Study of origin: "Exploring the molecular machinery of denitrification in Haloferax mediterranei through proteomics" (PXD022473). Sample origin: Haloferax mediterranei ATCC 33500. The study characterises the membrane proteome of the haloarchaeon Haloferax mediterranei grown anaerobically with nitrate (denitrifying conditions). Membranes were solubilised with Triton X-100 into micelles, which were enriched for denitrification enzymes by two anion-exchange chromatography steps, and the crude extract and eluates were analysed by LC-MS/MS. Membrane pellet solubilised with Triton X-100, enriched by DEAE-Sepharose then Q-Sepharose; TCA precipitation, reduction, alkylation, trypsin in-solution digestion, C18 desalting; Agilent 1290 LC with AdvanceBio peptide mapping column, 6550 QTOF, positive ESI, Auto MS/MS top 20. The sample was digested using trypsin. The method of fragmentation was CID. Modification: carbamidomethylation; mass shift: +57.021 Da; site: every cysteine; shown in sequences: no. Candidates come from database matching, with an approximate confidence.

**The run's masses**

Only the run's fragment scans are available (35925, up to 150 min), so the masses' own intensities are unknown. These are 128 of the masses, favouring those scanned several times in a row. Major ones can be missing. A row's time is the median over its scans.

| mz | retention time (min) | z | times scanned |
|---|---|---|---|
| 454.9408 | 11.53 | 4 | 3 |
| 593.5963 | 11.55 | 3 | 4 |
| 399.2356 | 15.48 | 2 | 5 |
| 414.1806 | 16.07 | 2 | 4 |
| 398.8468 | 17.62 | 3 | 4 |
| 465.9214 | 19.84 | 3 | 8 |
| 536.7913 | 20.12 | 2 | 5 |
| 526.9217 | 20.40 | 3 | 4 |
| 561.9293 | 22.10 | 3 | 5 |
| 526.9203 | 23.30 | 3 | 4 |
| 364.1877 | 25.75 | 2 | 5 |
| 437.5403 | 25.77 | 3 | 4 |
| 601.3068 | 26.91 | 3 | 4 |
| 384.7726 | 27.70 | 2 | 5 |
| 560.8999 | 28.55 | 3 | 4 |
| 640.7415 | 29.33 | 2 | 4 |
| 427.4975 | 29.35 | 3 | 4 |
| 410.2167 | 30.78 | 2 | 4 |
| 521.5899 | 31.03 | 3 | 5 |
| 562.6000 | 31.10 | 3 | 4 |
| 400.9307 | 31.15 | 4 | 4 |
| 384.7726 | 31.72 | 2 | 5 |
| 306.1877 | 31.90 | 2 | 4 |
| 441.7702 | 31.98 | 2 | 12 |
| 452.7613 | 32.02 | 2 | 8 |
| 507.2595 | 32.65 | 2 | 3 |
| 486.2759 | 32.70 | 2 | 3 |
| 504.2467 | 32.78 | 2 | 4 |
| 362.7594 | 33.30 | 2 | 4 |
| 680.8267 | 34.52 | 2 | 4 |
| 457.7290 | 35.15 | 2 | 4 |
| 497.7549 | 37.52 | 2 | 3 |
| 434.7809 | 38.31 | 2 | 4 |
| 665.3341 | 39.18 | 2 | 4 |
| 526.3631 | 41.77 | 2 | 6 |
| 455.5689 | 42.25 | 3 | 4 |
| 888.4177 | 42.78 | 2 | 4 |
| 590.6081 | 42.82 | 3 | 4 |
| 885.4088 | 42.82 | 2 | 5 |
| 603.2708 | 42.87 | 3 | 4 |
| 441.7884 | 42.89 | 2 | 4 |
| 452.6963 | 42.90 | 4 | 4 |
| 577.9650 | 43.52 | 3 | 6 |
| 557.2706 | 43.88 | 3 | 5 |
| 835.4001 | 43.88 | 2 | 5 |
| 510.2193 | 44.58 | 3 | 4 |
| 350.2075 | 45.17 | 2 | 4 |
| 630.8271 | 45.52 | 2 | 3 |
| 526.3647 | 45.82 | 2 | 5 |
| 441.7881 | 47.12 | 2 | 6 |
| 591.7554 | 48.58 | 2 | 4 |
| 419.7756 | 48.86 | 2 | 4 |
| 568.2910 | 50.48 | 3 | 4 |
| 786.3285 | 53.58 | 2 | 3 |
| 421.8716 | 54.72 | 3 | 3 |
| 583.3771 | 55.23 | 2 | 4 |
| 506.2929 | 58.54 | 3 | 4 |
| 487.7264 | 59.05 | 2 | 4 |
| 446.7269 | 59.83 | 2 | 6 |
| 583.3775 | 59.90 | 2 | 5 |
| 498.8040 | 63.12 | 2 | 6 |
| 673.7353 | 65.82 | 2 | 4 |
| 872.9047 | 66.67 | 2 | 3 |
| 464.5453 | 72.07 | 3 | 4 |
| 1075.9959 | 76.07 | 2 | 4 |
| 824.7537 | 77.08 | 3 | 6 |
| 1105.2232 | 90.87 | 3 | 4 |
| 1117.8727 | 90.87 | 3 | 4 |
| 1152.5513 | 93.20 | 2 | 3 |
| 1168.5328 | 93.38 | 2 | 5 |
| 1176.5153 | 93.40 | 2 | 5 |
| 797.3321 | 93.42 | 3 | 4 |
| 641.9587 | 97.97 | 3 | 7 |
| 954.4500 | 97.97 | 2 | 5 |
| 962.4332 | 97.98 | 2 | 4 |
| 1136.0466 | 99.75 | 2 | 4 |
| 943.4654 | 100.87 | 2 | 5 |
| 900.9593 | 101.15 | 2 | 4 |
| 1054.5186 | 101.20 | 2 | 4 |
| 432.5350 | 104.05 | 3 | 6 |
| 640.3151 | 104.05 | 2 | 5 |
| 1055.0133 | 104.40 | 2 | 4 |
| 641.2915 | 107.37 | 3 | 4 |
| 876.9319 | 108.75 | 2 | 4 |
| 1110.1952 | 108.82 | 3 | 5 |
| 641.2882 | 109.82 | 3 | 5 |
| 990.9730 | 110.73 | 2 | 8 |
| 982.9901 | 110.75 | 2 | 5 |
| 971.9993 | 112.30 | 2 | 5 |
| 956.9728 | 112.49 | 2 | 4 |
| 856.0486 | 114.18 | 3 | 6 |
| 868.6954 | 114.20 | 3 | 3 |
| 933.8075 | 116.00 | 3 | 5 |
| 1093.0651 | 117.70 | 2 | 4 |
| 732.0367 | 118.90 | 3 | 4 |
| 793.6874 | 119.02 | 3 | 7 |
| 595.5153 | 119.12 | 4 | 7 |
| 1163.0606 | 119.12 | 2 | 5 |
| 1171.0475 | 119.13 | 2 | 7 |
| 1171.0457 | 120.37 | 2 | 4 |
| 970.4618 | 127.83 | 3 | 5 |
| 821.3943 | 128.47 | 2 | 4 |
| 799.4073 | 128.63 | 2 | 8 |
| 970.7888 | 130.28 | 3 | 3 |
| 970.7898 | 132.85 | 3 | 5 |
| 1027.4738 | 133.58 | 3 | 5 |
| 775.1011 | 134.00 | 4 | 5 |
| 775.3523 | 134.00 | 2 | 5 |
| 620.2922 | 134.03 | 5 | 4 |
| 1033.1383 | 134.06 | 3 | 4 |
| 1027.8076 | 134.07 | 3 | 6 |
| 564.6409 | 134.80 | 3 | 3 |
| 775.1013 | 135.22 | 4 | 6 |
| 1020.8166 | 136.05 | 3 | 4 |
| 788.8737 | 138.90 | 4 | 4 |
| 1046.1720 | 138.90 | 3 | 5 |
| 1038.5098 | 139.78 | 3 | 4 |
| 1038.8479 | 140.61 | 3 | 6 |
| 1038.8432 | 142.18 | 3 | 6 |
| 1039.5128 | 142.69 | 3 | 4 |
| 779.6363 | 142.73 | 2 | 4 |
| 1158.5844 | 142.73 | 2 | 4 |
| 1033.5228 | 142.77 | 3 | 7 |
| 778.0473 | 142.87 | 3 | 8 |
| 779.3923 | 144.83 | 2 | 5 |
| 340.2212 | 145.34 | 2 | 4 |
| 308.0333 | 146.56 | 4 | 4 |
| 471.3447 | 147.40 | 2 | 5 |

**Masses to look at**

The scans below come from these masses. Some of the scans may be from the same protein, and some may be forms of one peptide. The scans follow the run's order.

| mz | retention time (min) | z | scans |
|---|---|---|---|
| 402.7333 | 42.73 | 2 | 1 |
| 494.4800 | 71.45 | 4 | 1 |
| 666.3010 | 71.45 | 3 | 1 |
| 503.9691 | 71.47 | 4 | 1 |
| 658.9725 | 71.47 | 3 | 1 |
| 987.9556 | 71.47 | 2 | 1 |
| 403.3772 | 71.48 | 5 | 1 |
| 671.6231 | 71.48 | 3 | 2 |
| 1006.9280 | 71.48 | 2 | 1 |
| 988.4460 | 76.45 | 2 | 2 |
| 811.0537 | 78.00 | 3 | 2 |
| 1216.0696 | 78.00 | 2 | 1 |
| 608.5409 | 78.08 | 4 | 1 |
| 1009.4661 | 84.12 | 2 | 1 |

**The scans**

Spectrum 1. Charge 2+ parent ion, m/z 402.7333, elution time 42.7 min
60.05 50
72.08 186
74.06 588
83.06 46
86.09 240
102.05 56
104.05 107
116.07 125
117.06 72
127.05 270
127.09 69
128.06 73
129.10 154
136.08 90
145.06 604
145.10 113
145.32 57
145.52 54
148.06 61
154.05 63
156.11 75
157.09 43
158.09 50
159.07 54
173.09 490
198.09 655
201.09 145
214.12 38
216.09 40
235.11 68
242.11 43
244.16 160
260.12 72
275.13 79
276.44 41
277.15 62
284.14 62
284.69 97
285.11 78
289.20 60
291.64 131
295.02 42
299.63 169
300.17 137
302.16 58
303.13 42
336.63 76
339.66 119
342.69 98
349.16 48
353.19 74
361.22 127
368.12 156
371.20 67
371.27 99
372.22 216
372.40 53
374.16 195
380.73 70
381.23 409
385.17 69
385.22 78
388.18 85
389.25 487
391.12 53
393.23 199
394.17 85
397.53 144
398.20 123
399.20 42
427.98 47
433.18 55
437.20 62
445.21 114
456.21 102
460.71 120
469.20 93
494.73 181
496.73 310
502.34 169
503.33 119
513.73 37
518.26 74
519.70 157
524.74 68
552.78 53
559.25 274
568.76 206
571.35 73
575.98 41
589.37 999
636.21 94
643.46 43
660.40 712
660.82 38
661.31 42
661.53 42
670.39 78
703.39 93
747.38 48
Putative peptide: [Carbamyl]-TASITLR (probable)
Protein: ABC transporter substrate-binding protein (oppA, I3R270)
Ion assignments:
589.37 y5
660.40 y6
198.09 b2-18
145.06 b1
74.06 immonium T
389.25 y3
86.09 immonium L/I
372.22 y3-17
502.34 y4
398.20 b4-18
275.13 a3
571.35 y5-18
117.06 a1
158.09 y1-17
303.13 b3
216.09 b2

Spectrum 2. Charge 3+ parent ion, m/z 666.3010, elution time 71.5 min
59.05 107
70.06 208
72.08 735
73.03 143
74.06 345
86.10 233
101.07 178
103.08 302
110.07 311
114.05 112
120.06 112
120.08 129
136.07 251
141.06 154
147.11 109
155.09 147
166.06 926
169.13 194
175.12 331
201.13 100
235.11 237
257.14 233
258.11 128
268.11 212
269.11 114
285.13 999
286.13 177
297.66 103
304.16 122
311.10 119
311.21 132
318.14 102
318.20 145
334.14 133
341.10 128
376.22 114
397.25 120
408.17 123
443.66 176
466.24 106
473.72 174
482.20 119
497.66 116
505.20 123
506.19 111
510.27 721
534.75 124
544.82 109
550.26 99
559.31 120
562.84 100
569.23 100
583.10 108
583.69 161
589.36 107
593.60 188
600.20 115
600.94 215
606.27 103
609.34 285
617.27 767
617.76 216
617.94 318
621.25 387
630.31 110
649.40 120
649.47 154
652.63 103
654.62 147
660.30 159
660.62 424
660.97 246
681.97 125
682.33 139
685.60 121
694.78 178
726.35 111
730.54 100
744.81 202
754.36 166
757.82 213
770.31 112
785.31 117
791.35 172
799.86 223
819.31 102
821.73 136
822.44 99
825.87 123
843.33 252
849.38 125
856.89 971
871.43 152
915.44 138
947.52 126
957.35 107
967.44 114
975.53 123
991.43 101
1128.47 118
Putative peptide: FHNGEEFTAADFVATYR with a sodium ion in place of a proton (+21.982 Da) (unlocalised) (possible)
Protein: ABC transporter substrate-binding protein (oppA, I3R270), if the peptide is right
Ion assignments:
285.13 b2
856.89 y15(2+)
617.27 y16(3+)
72.08 immonium V
510.27 y4
660.62 p-17(3+)
621.25 b11(2+)
74.06 immonium T
175.12 y1
110.07 immonium H
609.34 y5
257.14 a2
799.86 y14(2+)
694.78 b12(2+)
791.35 y14-17(2+)
660.30 p-18(3+)
871.43 y7
120.08 immonium F
258.11 internal AAD

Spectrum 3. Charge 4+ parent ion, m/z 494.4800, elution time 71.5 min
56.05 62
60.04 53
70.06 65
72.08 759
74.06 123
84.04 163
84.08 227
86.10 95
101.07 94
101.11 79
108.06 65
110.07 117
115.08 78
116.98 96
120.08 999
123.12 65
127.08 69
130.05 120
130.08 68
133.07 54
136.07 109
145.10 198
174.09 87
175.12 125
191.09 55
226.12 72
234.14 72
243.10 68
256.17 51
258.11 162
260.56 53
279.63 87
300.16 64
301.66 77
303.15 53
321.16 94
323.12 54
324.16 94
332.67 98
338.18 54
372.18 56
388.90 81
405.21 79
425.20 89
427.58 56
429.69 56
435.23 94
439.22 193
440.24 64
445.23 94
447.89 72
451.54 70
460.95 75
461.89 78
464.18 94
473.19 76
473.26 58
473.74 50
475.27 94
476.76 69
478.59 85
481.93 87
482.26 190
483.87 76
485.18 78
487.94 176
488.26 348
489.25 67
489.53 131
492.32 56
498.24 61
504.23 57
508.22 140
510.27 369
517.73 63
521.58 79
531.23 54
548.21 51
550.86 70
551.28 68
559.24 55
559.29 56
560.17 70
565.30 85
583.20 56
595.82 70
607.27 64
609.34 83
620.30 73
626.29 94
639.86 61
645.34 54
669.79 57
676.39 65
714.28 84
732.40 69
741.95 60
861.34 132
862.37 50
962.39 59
Putative peptide: FHNGEEFTAADFVATYR (confident)
Protein: ABC transporter substrate-binding protein (oppA, I3R270)
Ion assignments:
120.08 immonium F
72.08 immonium V
510.27 y4
439.22 y3
84.04 immonium E-18
258.11 internal AAD
508.22 b9-18(2+)
861.34 b7
175.12 y1
74.06 immonium T
110.07 immonium H
136.07 immonium Y
321.16 y2-17
714.28 b6
609.34 y5
473.19 b8-17(2+)
962.39 b8
191.09 b3-18(2+)
338.18 y2

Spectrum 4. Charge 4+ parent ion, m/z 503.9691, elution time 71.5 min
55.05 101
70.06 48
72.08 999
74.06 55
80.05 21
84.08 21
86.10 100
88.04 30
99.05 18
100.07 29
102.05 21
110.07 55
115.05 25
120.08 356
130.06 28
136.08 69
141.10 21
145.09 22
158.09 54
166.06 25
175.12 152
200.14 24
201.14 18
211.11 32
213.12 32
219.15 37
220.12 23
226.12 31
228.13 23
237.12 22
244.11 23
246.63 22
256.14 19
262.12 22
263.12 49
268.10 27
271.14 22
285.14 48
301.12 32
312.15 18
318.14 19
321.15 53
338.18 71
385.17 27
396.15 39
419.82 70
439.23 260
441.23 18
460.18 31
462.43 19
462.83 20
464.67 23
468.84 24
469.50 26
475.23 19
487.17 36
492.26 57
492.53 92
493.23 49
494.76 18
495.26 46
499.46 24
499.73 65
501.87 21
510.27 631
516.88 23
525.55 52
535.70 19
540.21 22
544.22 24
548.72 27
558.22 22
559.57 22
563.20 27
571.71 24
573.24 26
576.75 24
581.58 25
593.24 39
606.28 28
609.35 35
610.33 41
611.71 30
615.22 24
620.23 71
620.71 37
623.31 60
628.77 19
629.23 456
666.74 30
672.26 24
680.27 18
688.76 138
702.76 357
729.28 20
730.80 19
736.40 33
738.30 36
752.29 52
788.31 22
Against scan 3, the neutral mass is about 37.96 Da heavier. The peaks in common include scan 3's y1, y2, y3 and y4.
Putative peptide: FHNGEEFTAADFVATYR plus a calcium ion in place of two protons (+37.947 Da), site not determined (probable)
Protein: ABC transporter substrate-binding protein (oppA, I3R270)
Ion assignments:
72.08 immonium V
510.27 y4
629.23 b11(2+)
702.76 b12(2+)
120.08 immonium F
439.23 y3
175.12 y1
338.18 y2
136.08 immonium Y
492.26 y4-18
110.07 immonium H
158.09 y1-17
321.15 y2-17
752.29 b13(2+)
493.23 y4-17
285.14 b2
620.71 b11-17(2+)
576.75 y10(2+)
544.22 b10-17(2+)
499.46 p-18(4+)
220.12 y3(2+)
246.63 y4-18(2+)
102.05 immonium E

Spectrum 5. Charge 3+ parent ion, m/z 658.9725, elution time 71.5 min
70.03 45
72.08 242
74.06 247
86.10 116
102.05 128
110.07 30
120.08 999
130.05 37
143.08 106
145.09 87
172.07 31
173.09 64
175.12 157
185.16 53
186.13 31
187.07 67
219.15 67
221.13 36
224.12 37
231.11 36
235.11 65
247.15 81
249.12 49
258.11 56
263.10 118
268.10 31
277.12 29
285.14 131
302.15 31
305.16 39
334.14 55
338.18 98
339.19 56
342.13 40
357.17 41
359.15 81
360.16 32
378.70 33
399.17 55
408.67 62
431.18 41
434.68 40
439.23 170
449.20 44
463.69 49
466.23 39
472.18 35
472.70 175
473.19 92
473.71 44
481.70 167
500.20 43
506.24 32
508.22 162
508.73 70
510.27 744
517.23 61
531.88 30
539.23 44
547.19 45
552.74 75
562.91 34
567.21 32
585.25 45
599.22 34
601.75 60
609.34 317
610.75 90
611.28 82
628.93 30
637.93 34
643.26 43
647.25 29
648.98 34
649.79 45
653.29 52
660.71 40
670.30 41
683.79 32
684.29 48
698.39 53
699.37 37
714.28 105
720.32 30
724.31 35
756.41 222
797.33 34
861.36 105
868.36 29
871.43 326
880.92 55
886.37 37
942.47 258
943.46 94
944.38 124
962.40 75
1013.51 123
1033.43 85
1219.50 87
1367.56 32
Same neutral mass as scan 3, at another charge and at about the same time. Shared peaks include that scan's b6, b7, b8, y1, y2, y3, y4 and y5.
Putative peptide: FHNGEEFTAADFVATYR (confident)
Protein: ABC transporter substrate-binding protein (oppA, I3R270)
Ion assignments:
120.08 immonium F
510.27 y4
871.43 y7
609.34 y5
942.47 y8
72.08 immonium V
756.41 y6
472.70 b8-18(2+)
439.23 y3
481.70 b8(2+)
508.22 b9-18(2+)
175.12 y1
285.14 b2
102.05 immonium E
944.38 b8-18
1013.51 y9
263.10 internal DF
714.28 b6
861.36 b7
338.18 y2
473.19 b8-17(2+)
1219.50 b11
1033.43 b9
247.15 internal FV
552.74 b10(2+)
962.40 b8
187.07 internal GE
235.11 internal DF-28
173.09 internal TA
517.23 b9(2+)
601.75 b11-17(2+)
258.11 internal AAD
334.14 internal ADF
653.29 p-17(3+)
585.25 b5
431.18 b7(2+)
724.31 b13-18(2+)
378.70 y6(2+)
683.79 b12(2+)
110.07 immonium H

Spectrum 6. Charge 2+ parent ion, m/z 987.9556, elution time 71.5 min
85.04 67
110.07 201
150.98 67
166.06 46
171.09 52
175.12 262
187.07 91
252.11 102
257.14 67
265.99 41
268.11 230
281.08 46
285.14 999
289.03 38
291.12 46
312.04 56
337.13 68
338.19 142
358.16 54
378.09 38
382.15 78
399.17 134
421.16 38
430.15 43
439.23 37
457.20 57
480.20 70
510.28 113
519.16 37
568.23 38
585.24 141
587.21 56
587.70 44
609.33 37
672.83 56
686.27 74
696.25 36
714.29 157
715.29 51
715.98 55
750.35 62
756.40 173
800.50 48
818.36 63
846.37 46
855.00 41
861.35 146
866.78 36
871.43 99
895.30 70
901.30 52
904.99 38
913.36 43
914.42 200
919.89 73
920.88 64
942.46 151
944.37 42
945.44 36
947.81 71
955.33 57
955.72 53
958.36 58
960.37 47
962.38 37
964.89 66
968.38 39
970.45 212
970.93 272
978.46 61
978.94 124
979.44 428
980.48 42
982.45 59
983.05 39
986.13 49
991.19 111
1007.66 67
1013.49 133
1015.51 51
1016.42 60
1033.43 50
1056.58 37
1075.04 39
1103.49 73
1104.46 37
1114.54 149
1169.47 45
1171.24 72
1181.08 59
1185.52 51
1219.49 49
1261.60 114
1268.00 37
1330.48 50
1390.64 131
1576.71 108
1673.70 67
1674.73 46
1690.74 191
The same neutral mass as scan 5, in a different charge state and at about the same time. Recurring here: that scan's y1, y3, y4, y5, y6, y7, y8 and y9.
Putative peptide: FHNGEEFTAADFVATYR (confident)
Protein: ABC transporter substrate-binding protein (oppA, I3R270)
Ion assignments:
285.14 b2
979.44 p-17(2+)
175.12 y1
110.07 immonium H
914.42 y16(2+)
1690.74 y15
756.40 y6
714.29 b6
942.46 y8
1114.54 y10
861.35 b7
338.19 y2
585.24 b5
399.17 b3
1013.49 y9
1390.64 y12
978.94 p-18(2+)
1261.60 y11
510.28 y4
1576.71 y14
252.11 internal HN
871.43 y7
187.07 internal GE
382.15 b3-17
257.14 a2
1673.70 y15-17
1016.42 b9-17
1033.43 b9
1219.49 b11
944.37 b8-18
439.23 y3
962.38 b8
1104.46 b10
609.33 y5
696.25 b6-18

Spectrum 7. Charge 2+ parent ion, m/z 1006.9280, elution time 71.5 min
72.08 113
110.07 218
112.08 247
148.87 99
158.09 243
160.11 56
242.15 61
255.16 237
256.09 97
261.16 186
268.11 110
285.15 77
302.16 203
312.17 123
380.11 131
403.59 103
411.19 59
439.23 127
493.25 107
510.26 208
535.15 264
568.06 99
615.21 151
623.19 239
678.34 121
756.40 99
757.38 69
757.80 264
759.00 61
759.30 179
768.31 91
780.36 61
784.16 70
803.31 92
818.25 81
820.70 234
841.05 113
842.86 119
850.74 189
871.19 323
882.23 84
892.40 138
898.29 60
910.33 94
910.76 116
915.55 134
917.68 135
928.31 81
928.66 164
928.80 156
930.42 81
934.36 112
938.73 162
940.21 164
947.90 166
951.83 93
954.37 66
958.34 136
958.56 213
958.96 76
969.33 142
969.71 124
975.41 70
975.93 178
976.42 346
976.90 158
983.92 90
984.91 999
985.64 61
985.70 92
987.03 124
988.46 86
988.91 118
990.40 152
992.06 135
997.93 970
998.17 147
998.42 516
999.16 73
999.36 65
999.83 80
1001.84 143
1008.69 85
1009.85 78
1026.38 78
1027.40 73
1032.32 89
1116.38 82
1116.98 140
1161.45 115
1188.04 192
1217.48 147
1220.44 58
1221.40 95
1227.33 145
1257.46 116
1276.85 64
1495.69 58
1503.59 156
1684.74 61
Putative peptide: not identified

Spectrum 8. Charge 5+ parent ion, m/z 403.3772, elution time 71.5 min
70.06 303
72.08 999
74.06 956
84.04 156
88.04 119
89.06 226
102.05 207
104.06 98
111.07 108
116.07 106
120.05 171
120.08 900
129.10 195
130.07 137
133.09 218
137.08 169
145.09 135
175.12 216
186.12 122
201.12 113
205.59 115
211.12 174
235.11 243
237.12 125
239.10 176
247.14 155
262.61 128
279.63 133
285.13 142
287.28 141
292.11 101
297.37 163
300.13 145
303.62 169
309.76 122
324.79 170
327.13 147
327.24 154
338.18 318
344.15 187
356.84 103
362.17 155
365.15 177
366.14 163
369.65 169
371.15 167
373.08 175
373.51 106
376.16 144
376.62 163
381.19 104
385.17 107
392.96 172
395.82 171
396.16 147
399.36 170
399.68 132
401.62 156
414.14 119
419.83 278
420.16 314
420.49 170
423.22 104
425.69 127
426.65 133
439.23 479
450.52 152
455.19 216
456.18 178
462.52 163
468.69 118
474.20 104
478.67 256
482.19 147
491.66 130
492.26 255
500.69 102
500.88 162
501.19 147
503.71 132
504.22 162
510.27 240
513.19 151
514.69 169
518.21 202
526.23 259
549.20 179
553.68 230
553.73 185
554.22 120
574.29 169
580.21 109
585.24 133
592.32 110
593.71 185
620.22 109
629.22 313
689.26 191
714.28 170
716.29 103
The same neutral mass as scan 4, in a different charge state and at about the same time. Recurring here: that scan's b2, b11(2+), y1, y2, y3 and y4.
Putative peptide: FHNGEEFTAADFVATYR, carrying a calcium ion in place of two protons (+37.947 Da) at an undetermined site (probable)
Protein: ABC transporter substrate-binding protein (oppA, I3R270)
Ion assignments:
72.08 immonium V
74.06 immonium T
120.08 immonium F
439.23 y3
338.18 y2
629.22 b11(2+)
526.23 y9(2+)
492.26 y4-18
510.27 y4
175.12 y1
455.19 y7(2+)
102.05 immonium E
714.28 b6
482.19 y8-17(2+)
285.13 b2
585.24 b5
620.22 b11-18(2+)

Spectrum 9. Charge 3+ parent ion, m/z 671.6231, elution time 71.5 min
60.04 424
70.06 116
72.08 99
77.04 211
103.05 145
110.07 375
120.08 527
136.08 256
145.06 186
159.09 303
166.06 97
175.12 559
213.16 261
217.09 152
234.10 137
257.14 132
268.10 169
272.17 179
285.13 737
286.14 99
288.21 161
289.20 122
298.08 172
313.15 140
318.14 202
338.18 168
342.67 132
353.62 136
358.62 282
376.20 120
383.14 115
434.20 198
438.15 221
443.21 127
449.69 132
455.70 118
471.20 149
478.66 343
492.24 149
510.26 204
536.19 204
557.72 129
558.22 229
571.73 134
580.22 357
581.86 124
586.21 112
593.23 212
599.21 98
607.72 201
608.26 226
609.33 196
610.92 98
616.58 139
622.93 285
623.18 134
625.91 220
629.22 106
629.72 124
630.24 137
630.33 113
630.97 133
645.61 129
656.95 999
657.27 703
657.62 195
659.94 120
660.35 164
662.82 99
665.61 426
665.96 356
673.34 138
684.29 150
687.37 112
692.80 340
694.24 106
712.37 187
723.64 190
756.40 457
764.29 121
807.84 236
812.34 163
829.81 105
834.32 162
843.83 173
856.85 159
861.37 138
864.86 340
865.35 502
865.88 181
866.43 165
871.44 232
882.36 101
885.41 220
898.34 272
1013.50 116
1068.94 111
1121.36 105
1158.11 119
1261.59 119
The same neutral mass as scan 4, at another charge and at about the same time. A modification may sit on another residue here, which would move the fragments between the two sites. Shared peaks include scan 4's b2, b11(2+), y1, y2 and y4.
Putative peptide: FHNGEEFTAADFVATYR, carrying a calcium ion in place of two protons (+37.947 Da) at an undetermined site (probable)
Protein: ABC transporter substrate-binding protein (oppA, I3R270)
Ion assignments:
285.13 b2
175.12 y1
120.08 immonium F
865.35 y15(2+) iso1
756.40 y6
665.61 p-18(3+)
110.07 immonium H
864.86 y15(2+)
136.08 immonium Y
807.84 y14(2+)
871.44 y7
510.26 y4
536.19 b9(2+)
609.33 y5
338.18 y2
623.18 b5
257.14 a2
1013.50 y9
629.22 b11(2+)
694.24 b12-17(2+)
829.81 b15-17(2+)
72.08 immonium V

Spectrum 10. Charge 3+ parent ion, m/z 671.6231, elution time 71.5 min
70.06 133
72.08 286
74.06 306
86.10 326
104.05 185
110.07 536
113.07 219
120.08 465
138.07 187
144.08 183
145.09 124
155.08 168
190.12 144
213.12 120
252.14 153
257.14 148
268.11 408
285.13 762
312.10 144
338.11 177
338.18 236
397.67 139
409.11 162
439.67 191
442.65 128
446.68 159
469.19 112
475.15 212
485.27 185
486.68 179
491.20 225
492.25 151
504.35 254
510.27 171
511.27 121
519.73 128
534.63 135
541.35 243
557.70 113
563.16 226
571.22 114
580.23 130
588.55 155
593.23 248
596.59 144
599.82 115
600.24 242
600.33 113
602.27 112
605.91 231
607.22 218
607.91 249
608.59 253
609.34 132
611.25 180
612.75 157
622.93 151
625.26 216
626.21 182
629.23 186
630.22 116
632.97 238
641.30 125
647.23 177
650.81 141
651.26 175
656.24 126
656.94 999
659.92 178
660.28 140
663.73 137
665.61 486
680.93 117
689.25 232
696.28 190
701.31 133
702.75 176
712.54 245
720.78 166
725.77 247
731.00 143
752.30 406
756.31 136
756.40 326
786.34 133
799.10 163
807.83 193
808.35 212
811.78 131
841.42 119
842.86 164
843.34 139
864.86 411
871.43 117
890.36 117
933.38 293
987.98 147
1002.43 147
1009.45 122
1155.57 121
The same precursor as scan 9 and at about the same time. The peaks in common include scan 9's b2, b11(2+), y2, y5, y6, y7, y14(2+) and y15(2+).
Putative peptide: FHNGEEFTAADFVATYR + a calcium ion in place of two protons (+37.947 Da) (site open) (probable)
Protein: ABC transporter substrate-binding protein (oppA, I3R270)
Ion assignments:
285.13 b2
110.07 immonium H
665.61 p-18(3+)
120.08 immonium F
864.86 y15(2+)
752.30 b13(2+)
756.40 y6
74.06 immonium T
933.38 y16(2+)
72.08 immonium V
338.18 y2
807.83 y14(2+)
629.23 b11(2+)
702.75 b12(2+)
510.27 y4
492.25 y4-18
257.14 a2
312.10 b5(2+)
609.34 y5
871.43 y7

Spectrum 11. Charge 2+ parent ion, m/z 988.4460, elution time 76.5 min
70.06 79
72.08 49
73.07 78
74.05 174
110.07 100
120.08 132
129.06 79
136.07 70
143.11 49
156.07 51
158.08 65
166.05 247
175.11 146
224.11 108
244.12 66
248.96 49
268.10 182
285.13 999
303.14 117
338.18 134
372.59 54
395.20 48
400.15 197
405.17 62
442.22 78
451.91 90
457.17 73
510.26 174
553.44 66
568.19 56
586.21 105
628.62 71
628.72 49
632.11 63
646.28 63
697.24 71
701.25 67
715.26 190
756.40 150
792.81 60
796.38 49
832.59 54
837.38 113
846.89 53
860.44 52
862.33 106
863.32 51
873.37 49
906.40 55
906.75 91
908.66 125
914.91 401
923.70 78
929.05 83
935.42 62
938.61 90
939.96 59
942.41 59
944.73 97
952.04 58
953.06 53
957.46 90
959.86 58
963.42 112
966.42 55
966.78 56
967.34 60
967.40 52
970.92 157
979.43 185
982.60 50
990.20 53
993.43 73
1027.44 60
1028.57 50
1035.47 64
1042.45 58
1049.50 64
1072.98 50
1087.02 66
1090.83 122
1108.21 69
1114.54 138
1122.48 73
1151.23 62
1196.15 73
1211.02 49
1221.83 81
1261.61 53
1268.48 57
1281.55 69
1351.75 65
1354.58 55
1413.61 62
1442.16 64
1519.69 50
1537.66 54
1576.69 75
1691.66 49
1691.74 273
Relative to scan 6, the neutral mass is about 0.98 Da heavier. Recurring here: scan 6's b2, y4, y6, y10, y11 and y14. Moved by the same mass: that scan's b3 to 400.15, b5 to 586.21, b6 to 715.26, b7 to 862.33, y15 to 1691.74.
Putative peptide: FHN[Deamidated]GEEFTAADFVATYR (confident)
Protein: ABC transporter substrate-binding protein (oppA, I3R270)
Ion assignments:
285.13 b2
914.91 y16(2+)
1691.74 y15
400.15 b3
715.26 b6
979.43 p-18(2+)
510.26 y4
756.40 y6
1114.54 y10
338.18 y2
837.38 y15-18(2+)
862.33 b7
586.21 b5
1576.69 y14
457.17 b4
697.24 b6-18
405.17 internal AADF
906.40 y16-17(2+)
1537.66 b14
1261.61 y11
1519.69 y13

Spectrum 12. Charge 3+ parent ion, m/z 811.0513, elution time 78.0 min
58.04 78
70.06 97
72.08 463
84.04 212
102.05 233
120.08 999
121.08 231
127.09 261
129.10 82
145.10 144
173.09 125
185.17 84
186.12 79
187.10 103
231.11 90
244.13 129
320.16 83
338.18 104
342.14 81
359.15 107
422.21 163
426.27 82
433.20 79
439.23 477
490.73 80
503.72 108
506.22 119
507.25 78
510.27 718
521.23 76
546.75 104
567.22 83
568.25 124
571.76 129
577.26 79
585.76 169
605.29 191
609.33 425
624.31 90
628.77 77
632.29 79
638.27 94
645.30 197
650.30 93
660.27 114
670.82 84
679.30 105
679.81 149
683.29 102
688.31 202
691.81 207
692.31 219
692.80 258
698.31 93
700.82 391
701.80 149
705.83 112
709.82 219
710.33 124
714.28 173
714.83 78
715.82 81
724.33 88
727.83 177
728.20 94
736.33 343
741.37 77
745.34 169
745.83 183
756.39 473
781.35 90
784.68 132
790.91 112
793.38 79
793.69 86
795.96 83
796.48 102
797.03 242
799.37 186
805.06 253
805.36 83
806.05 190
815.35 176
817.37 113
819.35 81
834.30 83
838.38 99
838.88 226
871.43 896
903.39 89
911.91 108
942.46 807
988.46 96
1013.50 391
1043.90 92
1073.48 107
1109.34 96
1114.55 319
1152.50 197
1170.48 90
Against scan 6, this peptide measures about 456.24 Da heavier. The peaks in common include that scan's y3, y4, y5, y6, y7, y8, y9 and y10. Shifted by that mass: that scan's b2 to 741.37 (b6 here).
Putative peptide: EGVK[Carbamyl]FHNGEEFTAADFVATYR (possible); [Carbamyl]-EGVKFHNGEEFTAADFVATYR (unlikely)
Protein: ABC transporter substrate-binding protein (oppA, I3R270), if the peptide is right
Ion assignments, taking the likeliest candidate:
120.08 immonium F
871.43 y7
942.46 y8
510.27 y4
439.23 y3
756.39 y6
72.08 immonium V
609.33 y5
700.82 b12-18(2+)
1013.50 y9
736.33 b13-18(2+)
1114.55 y10
102.05 a1
121.08 immonium F iso1
709.82 b12(2+)
84.04 immonium E-18
1152.50 b10-18
745.34 b13(2+)
585.76 b10(2+)
422.21 y3-17
145.10 internal TA-28
244.13 internal TAA
173.09 internal TA
911.91 b16(2+)
1073.48 y18(2+)
338.18 y2
838.38 b15(2+)
988.46 b18-17(2+)
903.39 b16-17(2+)
724.33 b6-17
805.36 p-17(3+)
507.25 y9(2+)
741.37 b6

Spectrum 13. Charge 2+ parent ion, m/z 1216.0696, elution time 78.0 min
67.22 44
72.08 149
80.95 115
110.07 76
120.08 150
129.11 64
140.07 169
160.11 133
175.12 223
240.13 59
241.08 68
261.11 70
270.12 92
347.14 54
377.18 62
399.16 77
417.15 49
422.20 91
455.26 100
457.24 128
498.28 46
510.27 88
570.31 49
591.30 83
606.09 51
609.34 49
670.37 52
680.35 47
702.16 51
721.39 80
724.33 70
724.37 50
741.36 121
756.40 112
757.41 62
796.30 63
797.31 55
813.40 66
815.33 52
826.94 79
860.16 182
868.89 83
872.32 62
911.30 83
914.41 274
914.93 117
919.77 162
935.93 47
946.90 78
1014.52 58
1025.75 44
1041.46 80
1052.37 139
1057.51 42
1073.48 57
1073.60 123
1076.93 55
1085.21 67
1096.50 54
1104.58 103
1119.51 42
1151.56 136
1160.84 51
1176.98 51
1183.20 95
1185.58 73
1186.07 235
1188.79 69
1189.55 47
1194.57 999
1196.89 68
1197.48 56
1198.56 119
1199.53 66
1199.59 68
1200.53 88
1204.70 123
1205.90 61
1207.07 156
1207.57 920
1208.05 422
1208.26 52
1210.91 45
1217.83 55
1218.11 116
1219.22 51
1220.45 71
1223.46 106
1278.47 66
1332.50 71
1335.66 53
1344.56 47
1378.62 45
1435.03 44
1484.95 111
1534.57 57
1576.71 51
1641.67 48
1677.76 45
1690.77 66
Putative peptide: EGVK[Carbamyl]FHNGEEFTAADFVATYR (unlikely)
Protein: ABC transporter substrate-binding protein (oppA, I3R270), if the peptide is right
Ion assignments:
1207.57 p-17(2+)
914.41 y16(2+)
175.12 y1
1207.07 p-18(2+)
72.08 immonium V
1151.56 y20(2+)
457.24 b4
741.36 b6
756.40 y6
422.20 y3-17
510.27 y4
1041.46 b9
110.07 immonium H
724.33 b6-17
1690.77 y15
1073.48 y18(2+)
1576.71 y14
609.34 y5

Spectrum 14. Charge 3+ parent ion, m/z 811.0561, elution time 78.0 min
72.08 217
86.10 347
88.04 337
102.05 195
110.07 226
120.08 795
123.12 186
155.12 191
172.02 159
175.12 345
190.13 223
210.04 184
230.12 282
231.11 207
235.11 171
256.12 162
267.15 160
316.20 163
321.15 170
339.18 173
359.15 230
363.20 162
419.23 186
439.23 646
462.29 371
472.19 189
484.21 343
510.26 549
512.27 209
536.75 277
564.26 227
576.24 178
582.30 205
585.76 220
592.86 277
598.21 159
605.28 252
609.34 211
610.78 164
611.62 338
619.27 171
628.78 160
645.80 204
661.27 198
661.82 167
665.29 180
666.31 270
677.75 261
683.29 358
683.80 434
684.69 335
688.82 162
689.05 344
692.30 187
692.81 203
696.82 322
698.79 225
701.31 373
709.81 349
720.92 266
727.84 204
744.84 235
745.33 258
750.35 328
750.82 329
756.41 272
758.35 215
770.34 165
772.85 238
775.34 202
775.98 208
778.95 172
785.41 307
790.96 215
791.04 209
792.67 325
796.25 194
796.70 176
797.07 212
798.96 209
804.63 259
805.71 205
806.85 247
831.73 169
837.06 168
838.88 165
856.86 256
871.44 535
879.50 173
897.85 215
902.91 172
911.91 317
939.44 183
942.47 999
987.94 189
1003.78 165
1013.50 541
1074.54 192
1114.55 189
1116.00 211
Putative peptide: EGVK[Carbamyl]FHNGEEFTAADFVATYR (possible); [Carbamyl]-EGVKFHNGEEFTAADFVATYR (unlikely)
Protein: ABC transporter substrate-binding protein (oppA, I3R270), if the peptide is right
Ion assignments, taking the likeliest candidate:
942.47 y8
120.08 immonium F
439.23 y3
510.26 y4
1013.50 y9
871.44 y7
701.31 b12-17(2+)
709.81 b12(2+)
175.12 y1
911.91 b16(2+)
756.41 y6
745.33 b13(2+)
359.15 internal TAAD
110.07 immonium H
585.76 b10(2+)
72.08 immonium V
609.34 y5
102.05 a1
1114.55 y10
987.94 y17(2+)
419.23 internal FVAT
902.91 b16-18(2+)
321.15 y2-17

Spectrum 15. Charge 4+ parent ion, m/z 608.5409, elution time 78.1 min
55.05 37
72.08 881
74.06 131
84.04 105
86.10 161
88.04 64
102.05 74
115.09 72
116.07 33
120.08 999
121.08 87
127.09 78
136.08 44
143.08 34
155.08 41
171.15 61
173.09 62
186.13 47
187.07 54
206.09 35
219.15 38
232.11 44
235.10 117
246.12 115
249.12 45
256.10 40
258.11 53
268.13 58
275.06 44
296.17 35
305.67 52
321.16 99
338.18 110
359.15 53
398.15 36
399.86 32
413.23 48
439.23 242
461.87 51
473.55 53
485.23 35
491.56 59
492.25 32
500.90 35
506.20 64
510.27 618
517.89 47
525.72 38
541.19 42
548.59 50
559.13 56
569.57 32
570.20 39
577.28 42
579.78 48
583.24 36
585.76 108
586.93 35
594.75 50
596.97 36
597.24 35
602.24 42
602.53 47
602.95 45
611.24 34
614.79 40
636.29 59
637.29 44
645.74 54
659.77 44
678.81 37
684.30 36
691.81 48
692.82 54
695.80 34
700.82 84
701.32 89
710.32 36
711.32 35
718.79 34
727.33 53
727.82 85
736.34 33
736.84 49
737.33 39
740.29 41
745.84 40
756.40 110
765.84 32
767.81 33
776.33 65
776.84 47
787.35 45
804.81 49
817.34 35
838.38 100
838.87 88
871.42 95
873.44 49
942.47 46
Putative peptide: EGVK[Carbamyl]FHNGEEFTAADFVATYR (unlikely)
Protein: ABC transporter substrate-binding protein (oppA, I3R270), if the peptide is right
Ion assignments:
120.08 immonium F
72.08 immonium V
510.27 y4
439.23 y3
74.06 immonium T
338.18 y2
756.40 y6
585.76 b10(2+)
838.38 b15(2+)
321.16 y2-17
871.42 y7
701.32 b12-17(2+)
121.08 immonium F iso1
700.82 b12-18(2+)
102.05 a1
88.04 immonium D
173.09 internal TA
268.13 b3-18
187.07 b2
258.11 internal AAD
359.15 internal TAAD
473.55 b12(3+)
736.84 b13-17(2+)
942.47 y8
249.12 internal FT
136.08 immonium Y
296.17 y5-18(2+)
143.08 internal AA
736.34 b13-18(2+)
492.25 y4-18

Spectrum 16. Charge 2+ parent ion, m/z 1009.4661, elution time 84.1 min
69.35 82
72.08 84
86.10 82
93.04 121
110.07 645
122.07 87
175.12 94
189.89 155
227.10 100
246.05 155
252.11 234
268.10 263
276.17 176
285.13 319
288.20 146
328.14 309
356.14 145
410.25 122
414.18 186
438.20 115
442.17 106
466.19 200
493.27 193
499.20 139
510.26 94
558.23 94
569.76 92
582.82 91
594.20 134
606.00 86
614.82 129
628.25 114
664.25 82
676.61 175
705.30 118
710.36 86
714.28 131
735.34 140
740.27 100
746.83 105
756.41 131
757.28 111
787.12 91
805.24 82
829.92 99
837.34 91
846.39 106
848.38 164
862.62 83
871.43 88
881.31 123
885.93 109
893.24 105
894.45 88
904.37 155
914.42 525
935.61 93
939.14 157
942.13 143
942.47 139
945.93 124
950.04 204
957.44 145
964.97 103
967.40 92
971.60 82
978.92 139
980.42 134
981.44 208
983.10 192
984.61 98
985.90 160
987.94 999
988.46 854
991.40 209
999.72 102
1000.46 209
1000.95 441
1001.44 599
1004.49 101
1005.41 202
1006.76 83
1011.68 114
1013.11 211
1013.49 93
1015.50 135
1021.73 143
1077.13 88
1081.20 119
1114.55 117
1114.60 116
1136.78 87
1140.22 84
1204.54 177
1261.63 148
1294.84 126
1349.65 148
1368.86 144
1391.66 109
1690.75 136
Compared with scan 6, this peptide measures about 43.02 Da heavier. The peaks in common include that scan's y6, y7, y8, y9, y10, y11, y15 and y16(2+). Moved by the same mass: scan 6's b5 to 628.25, b7 to 904.37, b8 to 1005.41.
Putative peptide: [Carbamyl]-FHNGEEFTAADFVATYR (probable)
Protein: ABC transporter substrate-binding protein (oppA, I3R270)
Ion assignments:
110.07 immonium H
914.42 y16(2+)
1000.95 p-17(2+)
328.14 b2
1000.46 p-18(2+)
1005.41 b8
414.18 a3
904.37 b7
1261.63 y11
942.47 y8
499.20 b4
1690.75 y15
756.41 y6
705.30 b12(2+)
1114.55 y10
628.25 b5
757.28 b6
740.27 b6-17
175.12 y1
510.26 y4
1013.49 y9
871.43 y7
72.08 immonium V

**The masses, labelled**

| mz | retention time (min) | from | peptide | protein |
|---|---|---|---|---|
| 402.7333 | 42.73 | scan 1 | [Carbamyl]-TASITLR | oppA |
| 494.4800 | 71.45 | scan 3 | FHNGEEFTAADFVATYR | oppA |
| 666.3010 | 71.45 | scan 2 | FHNGEEFTAADFVATYR and a sodium ion in place of a proton (+21.982 Da), position not fixed by the fragments (only a guess) | oppA, if the peptide is right |
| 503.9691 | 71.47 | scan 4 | FHNGEEFTAADFVATYR and a calcium ion in place of two protons (+37.947 Da), position not fixed by the fragments | oppA |
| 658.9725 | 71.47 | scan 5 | FHNGEEFTAADFVATYR | oppA |
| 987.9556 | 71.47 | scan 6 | FHNGEEFTAADFVATYR | oppA |
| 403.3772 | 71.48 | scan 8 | FHNGEEFTAADFVATYR and a calcium ion in place of two protons (+37.947 Da), position not fixed by the fragments | oppA |
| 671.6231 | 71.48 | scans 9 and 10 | FHNGEEFTAADFVATYR plus a calcium ion in place of two protons (+37.947 Da), site not determined | oppA |
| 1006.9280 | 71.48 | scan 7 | unassigned | - |
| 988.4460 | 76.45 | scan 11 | FHN[Deamidated]GEEFTAADFVATYR | oppA |
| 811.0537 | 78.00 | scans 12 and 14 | EGVK[Carbamyl]FHNGEEFTAADFVATYR (uncertain) | oppA, if the peptide is right |
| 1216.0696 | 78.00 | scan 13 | EGVK[Carbamyl]FHNGEEFTAADFVATYR (only a guess) | oppA, if the peptide is right |
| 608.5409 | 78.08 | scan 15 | EGVK[Carbamyl]FHNGEEFTAADFVATYR (only a guess) | oppA, if the peptide is right |
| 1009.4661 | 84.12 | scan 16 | [Carbamyl]-FHNGEEFTAADFVATYR | oppA |

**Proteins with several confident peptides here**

- Scans 1, 3, 4, 5, 6, 8, 9, 10, 11 and 16: 2 peptides of ABC transporter substrate-binding protein (oppA, I3R270). These scans cover residues 120-126 and 131-147 of its 572 residues. Scans 2, 12, 13, 14 and 15 may belong here too.